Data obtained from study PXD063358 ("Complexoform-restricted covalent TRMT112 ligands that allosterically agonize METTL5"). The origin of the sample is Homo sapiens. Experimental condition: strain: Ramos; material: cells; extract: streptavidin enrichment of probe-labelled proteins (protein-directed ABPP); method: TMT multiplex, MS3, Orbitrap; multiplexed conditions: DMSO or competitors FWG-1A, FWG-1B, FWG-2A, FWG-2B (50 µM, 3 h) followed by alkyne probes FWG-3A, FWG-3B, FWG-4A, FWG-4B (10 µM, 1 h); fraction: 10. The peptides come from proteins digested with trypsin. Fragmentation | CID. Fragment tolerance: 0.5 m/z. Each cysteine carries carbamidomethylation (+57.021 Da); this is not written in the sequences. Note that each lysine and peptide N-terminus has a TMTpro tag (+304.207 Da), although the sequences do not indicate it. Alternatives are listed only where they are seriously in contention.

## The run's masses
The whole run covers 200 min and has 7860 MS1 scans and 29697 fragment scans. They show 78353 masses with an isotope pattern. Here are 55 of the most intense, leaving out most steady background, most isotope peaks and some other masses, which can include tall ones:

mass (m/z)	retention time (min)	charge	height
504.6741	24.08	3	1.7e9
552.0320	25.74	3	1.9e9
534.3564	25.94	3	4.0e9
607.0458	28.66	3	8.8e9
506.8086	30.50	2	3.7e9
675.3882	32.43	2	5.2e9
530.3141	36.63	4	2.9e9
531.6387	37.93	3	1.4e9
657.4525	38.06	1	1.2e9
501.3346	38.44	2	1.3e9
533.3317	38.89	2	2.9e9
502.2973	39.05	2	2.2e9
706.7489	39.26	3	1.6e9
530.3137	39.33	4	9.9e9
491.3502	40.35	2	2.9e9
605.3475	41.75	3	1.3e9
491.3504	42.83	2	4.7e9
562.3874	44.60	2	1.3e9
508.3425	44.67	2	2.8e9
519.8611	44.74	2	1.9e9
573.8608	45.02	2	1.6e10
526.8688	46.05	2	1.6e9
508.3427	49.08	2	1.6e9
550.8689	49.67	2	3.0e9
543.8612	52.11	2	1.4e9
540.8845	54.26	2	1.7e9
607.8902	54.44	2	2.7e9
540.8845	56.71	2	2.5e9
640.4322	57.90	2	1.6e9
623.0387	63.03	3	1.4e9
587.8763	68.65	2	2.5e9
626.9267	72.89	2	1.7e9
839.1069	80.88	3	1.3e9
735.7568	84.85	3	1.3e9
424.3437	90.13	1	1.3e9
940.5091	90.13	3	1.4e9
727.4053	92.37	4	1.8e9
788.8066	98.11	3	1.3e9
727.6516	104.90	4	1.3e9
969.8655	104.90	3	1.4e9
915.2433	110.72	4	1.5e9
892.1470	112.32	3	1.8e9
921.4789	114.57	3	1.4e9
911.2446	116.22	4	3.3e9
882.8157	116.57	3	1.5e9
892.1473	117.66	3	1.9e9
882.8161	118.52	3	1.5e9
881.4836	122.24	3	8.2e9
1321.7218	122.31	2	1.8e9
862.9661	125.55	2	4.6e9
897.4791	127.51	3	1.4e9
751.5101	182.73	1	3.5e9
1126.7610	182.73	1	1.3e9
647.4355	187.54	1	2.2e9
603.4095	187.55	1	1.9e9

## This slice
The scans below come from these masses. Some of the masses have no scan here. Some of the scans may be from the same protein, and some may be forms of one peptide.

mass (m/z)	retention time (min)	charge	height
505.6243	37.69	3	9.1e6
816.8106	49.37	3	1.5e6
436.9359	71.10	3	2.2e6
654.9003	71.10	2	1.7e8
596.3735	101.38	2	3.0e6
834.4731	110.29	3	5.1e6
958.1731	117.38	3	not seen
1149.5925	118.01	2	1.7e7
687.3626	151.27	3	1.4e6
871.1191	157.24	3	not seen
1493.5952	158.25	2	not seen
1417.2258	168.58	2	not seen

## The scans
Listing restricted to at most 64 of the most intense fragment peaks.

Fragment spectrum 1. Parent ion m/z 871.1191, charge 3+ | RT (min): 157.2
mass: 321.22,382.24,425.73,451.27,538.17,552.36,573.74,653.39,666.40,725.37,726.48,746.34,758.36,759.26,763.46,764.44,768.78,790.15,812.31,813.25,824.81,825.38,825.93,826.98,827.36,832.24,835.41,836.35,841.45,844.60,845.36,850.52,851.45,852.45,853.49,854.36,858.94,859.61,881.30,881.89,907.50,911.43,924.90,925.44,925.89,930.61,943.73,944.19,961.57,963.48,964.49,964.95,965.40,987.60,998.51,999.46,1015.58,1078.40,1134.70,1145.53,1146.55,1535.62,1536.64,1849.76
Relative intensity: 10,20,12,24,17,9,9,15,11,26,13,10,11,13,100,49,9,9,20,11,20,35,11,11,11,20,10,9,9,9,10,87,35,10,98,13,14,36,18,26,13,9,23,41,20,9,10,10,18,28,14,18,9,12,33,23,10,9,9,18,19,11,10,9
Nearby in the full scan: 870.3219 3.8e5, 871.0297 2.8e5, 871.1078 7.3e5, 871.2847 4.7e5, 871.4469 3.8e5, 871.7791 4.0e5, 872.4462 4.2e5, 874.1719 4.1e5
Identified fragments: 451.27 -> y1+ +K, 552.36 -> y2+ +T, 666.40 -> y3+ +N, 763.46 -> y4+ +P, 382.24 -> y4++, 850.52 -> y5+ +S, 425.73 -> y5++, 963.48 -> y6+ +L, 944.19 -> y13++, 725.37 -> b3+ +CFL, 812.31 -> b4+ +S, 998.51 -> b5+ +W, 1145.53 -> b6+ +F, 1535.62 -> b9+ +CDD, 768.78 -> b9++, 824.81 -> b10++ +I, 881.89 -> b11++ +L, 924.90 -> b12++ +S, 746.34 -> y4-NH3+, 759.26 -> b9-H2O++, 726.48 -> b3+ iso1, 764.44 -> y4+ iso1, 813.25 -> b4+ iso1, 851.45 -> y5+ iso1, 964.49 -> y6+ iso1, 999.46 -> b5+ iso1, 1536.64 -> b9+ iso1
Candidate sequences: {"CFLSWFCDDILSPNTK": "90%"}

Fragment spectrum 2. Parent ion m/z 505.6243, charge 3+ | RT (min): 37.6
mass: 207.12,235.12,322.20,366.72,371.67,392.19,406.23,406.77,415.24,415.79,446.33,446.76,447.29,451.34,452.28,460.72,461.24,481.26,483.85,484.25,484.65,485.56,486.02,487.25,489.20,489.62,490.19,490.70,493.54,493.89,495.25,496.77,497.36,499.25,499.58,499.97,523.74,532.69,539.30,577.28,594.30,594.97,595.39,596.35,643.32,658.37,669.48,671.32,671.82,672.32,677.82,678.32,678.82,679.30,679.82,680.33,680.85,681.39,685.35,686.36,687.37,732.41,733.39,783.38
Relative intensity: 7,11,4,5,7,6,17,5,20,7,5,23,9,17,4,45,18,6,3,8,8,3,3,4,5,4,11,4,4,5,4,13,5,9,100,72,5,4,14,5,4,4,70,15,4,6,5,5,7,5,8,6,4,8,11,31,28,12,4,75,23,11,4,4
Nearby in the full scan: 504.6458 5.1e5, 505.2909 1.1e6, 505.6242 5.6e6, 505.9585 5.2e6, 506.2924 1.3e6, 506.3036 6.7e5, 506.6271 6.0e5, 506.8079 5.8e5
Identified fragments: 451.34 -> y1+ +K, 595.39 -> y3+ +SG, 732.41 -> y4+ +H, 366.72 -> y4++, 415.24 -> y5++ +P, 539.30 -> b2+ +SF, 686.36 -> b3+ +F, 783.38 -> b4+ +P, 460.72 -> b5++ +H, 406.23 -> y5-H2O++, 658.37 -> a3+, 499.58 -> precursor-H2O+++, 452.28 -> y1+ iso1, 596.35 -> y3+ iso1, 687.37 -> b3+ iso1, 733.39 -> y4+ iso1
Candidate sequences: {"SFFPHSGK": "99%"}

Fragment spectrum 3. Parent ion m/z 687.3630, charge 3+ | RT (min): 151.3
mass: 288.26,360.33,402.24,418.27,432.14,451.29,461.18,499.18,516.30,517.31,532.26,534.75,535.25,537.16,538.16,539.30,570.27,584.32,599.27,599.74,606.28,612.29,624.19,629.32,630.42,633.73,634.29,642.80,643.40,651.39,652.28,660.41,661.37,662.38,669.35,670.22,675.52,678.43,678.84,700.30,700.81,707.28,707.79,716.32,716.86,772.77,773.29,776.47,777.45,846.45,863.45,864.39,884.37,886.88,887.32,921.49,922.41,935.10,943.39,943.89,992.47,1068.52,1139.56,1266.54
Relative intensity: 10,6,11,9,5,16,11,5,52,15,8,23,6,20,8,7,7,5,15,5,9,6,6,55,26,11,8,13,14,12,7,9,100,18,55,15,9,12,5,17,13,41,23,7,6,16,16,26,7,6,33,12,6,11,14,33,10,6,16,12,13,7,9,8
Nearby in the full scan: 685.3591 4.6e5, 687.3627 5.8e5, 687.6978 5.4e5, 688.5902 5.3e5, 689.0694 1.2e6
Identified fragments: 288.26 -> y2+ +LR, 402.24 -> y3+ +N, 516.30 -> y4+ +N, 629.32 -> y5+ +I, 776.47 -> y6+ +F, 863.45 -> y7+ +S, 432.14 -> y7++, 992.47 -> y8+ +E, 1139.56 -> y9+ +F, 570.27 -> y9++, 700.30 -> y11++ +PY, 532.26 -> b2+ +NL, 661.37 -> b3+ +E, 921.49 -> b5+ +PY, 1068.52 -> b6+ +F, 599.27 -> b7++ +E, 716.32 -> b9++ +SF, 773.29 -> b10++ +I, 887.32 -> b12++ +NN, 943.39 -> b13++ +L, 499.18 -> y4-NH3+, 612.29 -> y5-NH3+, 846.45 -> y7-NH3+, 707.28 -> b9-H2O++, 642.80 -> b8++ or y10-H2O++, 517.31 -> y4+ iso1, 630.42 -> y5+ iso1, 662.38 -> b3+ iso1, 777.45 -> y6+ iso1, 864.39 -> y7+ iso1, 922.41 -> b5+ iso1
Candidate sequences: {"NLEPYFESFINNLR": "99%"}

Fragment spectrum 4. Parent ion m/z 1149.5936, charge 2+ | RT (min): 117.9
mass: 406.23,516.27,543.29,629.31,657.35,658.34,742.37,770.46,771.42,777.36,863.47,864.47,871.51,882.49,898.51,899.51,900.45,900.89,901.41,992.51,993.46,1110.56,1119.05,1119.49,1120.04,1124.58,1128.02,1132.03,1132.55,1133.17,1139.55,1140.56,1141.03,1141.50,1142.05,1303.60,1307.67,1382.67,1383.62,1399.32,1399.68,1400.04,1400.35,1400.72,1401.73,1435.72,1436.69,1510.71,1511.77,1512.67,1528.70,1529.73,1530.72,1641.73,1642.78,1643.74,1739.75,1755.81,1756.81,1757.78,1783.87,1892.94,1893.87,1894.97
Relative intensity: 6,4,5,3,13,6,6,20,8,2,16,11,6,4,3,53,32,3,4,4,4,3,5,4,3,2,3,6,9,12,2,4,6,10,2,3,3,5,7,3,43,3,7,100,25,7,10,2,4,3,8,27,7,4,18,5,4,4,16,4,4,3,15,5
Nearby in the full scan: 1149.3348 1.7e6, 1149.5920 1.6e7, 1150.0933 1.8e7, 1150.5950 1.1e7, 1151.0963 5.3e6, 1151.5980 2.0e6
Compared with scan 3, this peptide measures about 238.11 Da heavier. Shared peaks include scan 3's y4+, y7+, y8+ and y9+. Moved by the same mass: that scan's b2+ to 770.46 (b4+ here), b3+ to 899.51 (b5+ here).
Identified fragments: 516.27 -> y4+, 863.47 -> y7+ +SFI, 992.51 -> y8+ +E, 1139.55 -> y9+ +F, 1399.68 -> y11+ +PY, 1528.70 -> y12+ +E, 1755.81 -> y14+ +NL, 1892.94 -> y15+ +H, 406.23 -> b1+ +T, 543.29 -> b2+ +H, 657.35 -> b3+ +N, 770.46 -> b4+ +L, 899.51 -> b5+ +E, 1435.72 -> b9+, 1382.67 -> y11-NH3+, 1510.71 -> y12-H2O+, 1511.77 -> y12-NH3+, 882.49 -> b5-NH3+, 1141.50 -> b7-H2O+, 742.37 -> a4+, 871.51 -> a5+, 1140.56 -> precursor-H2O++, 658.34 -> b3+ iso1, 771.42 -> b4+ iso1, 864.47 -> y7+ iso1, 900.45 -> b5+ iso1, 1512.67 -> y12-NH3+ iso1
Candidate sequences: {"THNLEPYFESFINNLR": "99%"}

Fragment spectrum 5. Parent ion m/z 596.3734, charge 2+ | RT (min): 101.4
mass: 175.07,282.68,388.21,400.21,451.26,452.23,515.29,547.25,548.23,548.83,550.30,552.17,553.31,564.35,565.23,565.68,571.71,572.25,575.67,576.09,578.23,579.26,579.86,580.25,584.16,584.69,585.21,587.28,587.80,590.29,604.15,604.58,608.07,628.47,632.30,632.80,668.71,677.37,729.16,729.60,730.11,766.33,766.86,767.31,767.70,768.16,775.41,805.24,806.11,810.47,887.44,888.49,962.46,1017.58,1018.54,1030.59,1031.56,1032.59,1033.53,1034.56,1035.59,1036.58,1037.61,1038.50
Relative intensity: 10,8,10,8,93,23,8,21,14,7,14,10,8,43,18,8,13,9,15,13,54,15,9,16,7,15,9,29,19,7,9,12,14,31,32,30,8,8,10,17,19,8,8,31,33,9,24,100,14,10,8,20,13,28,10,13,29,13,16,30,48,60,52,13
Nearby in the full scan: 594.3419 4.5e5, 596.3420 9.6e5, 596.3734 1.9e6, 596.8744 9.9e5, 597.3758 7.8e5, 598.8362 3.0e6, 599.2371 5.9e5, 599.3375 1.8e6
Identified fragments: 175.07 -> y1+ +R, 564.35 -> y4+ +FLE, 282.68 -> y4++, 677.37 -> y5+ +L, 515.29 -> b2+ +PL, 628.47 -> b3+ +L, 775.41 -> b4+ +F, 888.49 -> b5+ +L, 1017.58 -> b6+ +E, 400.21 -> y3-NH3+, 547.25 -> y4-NH3+, 587.28 -> precursor-H2O++, 565.23 -> y4+ iso1, 1018.54 -> b6+ iso1
Candidate sequences: {"PLLFLER": "90%"}

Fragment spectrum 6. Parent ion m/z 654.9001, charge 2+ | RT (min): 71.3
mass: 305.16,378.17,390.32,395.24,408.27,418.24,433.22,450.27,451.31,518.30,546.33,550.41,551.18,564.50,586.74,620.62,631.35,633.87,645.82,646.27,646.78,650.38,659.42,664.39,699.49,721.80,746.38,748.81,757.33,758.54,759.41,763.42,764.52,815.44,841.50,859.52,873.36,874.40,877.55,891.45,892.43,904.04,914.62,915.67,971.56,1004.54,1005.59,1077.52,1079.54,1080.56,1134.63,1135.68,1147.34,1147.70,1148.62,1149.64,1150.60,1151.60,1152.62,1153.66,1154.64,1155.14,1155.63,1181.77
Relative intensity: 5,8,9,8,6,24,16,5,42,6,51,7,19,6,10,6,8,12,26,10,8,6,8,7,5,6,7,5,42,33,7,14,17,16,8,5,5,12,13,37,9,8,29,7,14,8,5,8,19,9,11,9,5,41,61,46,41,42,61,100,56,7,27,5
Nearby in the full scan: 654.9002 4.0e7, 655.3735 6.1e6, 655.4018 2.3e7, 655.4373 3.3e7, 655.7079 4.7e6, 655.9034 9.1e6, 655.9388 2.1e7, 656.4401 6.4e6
Identified fragments: 395.24 -> y3+ +GYR, 650.38 -> y6+ +AAL, 763.42 -> y7+ +L, 433.22 -> b1+ +Q, 546.33 -> b2+ +L, 659.42 -> b3+ +L, 914.62 -> b6+ +AAL, 971.56 -> b7+ +G, 1134.63 -> b8+ +Y, 378.17 -> y3-NH3+, 746.38 -> y7-NH3+, 859.52 -> y8-NH3+, 518.30 -> a2+, 631.35 -> a3+, 645.82 -> precursor-H2O++, 915.67 -> b6+ iso1, 1135.68 -> b8+ iso1
Candidate sequences: {"QLLAALGYR": "90%"}

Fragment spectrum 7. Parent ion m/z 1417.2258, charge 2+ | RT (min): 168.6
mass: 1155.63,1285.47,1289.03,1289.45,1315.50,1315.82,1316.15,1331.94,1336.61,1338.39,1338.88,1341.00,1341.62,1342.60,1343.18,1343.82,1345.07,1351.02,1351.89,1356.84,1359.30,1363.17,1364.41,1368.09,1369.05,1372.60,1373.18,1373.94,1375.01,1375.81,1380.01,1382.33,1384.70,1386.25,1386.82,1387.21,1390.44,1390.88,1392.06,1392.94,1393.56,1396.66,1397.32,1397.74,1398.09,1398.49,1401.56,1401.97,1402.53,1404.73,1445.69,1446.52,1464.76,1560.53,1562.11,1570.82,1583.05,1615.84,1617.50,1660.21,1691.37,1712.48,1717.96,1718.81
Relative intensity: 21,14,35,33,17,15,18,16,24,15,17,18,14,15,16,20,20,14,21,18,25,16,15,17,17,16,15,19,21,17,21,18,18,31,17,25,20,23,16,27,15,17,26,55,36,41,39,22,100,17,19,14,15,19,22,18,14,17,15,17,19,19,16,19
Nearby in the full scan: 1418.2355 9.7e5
Identified fragments: none
Candidate sequences: no confident match

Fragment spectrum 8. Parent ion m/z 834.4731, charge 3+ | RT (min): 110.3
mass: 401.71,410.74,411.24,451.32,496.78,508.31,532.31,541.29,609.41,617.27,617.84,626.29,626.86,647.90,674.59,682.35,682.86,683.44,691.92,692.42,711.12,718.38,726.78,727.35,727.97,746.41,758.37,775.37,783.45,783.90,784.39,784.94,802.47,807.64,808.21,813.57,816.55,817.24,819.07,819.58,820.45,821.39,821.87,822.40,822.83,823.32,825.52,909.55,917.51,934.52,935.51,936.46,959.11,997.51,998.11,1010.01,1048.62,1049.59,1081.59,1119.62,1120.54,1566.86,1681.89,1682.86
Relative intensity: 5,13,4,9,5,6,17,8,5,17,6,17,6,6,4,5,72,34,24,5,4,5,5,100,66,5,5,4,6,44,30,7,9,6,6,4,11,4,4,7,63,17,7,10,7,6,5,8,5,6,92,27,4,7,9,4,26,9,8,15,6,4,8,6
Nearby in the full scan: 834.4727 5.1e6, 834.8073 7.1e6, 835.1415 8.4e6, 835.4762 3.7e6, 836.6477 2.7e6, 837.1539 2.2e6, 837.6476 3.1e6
Identified fragments: none
Candidate sequences: not identified

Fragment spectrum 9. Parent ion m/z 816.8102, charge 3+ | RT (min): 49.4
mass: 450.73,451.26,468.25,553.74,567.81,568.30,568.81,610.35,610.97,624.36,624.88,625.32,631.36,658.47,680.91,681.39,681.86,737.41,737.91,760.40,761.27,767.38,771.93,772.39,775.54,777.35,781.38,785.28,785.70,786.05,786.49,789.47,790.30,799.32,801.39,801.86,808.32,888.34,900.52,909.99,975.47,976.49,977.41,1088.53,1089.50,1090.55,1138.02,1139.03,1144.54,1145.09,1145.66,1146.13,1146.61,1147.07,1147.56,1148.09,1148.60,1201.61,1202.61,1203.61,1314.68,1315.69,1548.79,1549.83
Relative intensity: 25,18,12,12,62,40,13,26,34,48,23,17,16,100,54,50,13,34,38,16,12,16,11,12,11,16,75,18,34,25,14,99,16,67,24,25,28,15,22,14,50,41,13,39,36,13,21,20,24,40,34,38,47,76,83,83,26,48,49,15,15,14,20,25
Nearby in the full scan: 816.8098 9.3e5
Identified fragments: 631.36 -> y5+, 760.40 -> y6+ +E, 888.34 -> y7+ +Q, 975.47 -> y8+ +S, 1088.53 -> y9+ +L, 1201.61 -> y10+ +L, 1314.68 -> y11+ +I, 1548.79 -> y13+ +PH, 468.25 -> b1+ +Y, 900.52 -> b2+ +K, 450.73 -> b2++, 567.81 -> b4++ +PH, 624.36 -> b5++ +I, 680.91 -> b6++ +L, 737.91 -> b7++ +L, 781.38 -> b8++ +S, 909.99 -> b10++ +QE, 1138.02 -> b14++, 771.93 -> b8-H2O++, 1315.69 -> y11+ iso1
Candidate sequences: {"YKPHILLSQENTQIR": "99%"}

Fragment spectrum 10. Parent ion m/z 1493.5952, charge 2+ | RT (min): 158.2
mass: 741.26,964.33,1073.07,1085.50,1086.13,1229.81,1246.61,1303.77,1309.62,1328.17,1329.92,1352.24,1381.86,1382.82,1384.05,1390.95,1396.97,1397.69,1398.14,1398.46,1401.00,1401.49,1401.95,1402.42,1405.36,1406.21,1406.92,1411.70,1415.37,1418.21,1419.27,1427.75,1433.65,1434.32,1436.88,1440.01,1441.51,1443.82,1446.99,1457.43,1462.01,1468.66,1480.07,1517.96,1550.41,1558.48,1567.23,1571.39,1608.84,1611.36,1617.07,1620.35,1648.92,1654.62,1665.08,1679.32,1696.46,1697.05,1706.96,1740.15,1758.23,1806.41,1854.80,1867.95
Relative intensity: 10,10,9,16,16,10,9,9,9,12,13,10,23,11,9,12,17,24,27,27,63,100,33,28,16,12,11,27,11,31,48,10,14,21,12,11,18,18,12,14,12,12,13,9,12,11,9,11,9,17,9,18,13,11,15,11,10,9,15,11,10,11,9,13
Identified fragments: none
Candidate sequences: unassigned

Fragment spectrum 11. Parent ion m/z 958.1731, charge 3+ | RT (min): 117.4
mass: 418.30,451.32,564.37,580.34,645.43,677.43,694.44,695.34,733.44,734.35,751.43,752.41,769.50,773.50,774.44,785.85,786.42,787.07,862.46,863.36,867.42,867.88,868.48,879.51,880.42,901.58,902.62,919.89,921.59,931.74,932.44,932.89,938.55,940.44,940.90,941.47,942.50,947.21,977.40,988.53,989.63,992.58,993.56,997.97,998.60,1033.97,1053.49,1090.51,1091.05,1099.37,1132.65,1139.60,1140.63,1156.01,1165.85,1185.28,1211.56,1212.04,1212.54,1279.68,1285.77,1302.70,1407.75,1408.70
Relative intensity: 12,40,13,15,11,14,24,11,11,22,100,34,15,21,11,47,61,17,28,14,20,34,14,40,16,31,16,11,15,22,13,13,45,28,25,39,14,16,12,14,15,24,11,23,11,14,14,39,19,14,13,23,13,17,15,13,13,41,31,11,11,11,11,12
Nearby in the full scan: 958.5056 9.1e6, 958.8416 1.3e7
Identified fragments: 451.32 -> y1+ +K, 580.34 -> y2+ +E, 694.44 -> y3+ +N, 751.43 -> y4+ +G, 879.51 -> y5+ +Q, 992.58 -> y6+ +L, 1139.60 -> y7+ +F, 1302.70 -> y8+ +Y, 418.30 -> b1+ +L, 645.43 -> b3+ +NL, 773.50 -> b4+ +Q, 901.58 -> b5+ +Q, 1132.65 -> b8+ +SGS, 1279.68 -> b9+ +F, 1407.75 -> b10+ +Q, 785.85 -> b11++ +Y, 867.88 -> b12++ +Y, 941.47 -> b13++ +F, 1090.51 -> b16++ +LQG, 1212.04 -> b18++ +NE, 677.43 -> y3-NH3+, 733.44 -> y9++ or y4-H2O+, 988.53 -> b6+ or b14-H2O++, 695.34 -> y3+ iso1, 752.41 -> y4+ iso1, 774.44 -> b4+ iso1, 880.42 -> y5+ iso1, 902.62 -> b5+ iso1, 993.56 -> y6+ iso1, 1140.63 -> y7+ iso1, 1408.70 -> b10+ iso1
Candidate sequences: {"LNLQQSGSFQYYFLQGNEK": "99%"}

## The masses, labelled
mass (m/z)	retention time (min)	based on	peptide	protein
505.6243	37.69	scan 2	SFFPHSGK	C8orf76 (or a close relative)
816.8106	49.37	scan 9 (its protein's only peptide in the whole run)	YKPHILLSQENTQIR	SIKE1 (rests on one peptide)
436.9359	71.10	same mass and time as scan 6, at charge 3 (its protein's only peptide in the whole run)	QLLAALGYR	PREX1 (rests on one peptide)
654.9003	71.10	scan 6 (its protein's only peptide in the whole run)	QLLAALGYR	PREX1 (rests on one peptide)
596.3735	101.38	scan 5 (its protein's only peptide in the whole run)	PLLFLER	AMFR (rests on one peptide)
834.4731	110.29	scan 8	unknown	-
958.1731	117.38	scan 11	LNLQQSGSFQYYFLQGNEK	AGL
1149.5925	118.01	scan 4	THNLEPYFESFINNLR	KRT1 (or a close relative), a contaminant
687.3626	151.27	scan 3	NLEPYFESFINNLR	KRT1 (or a close relative), a contaminant
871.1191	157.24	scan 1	CFLSWFCDDILSPNTK	APOBEC3C
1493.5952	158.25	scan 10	unknown	-
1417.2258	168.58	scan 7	unknown	-

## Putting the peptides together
- Scans 3 and 4: 2 peptides of Keratin, type II cytoskeletal 1 (KRT1, P04264), a common contaminant. These scans cover residues 224-239 of its 644 residues.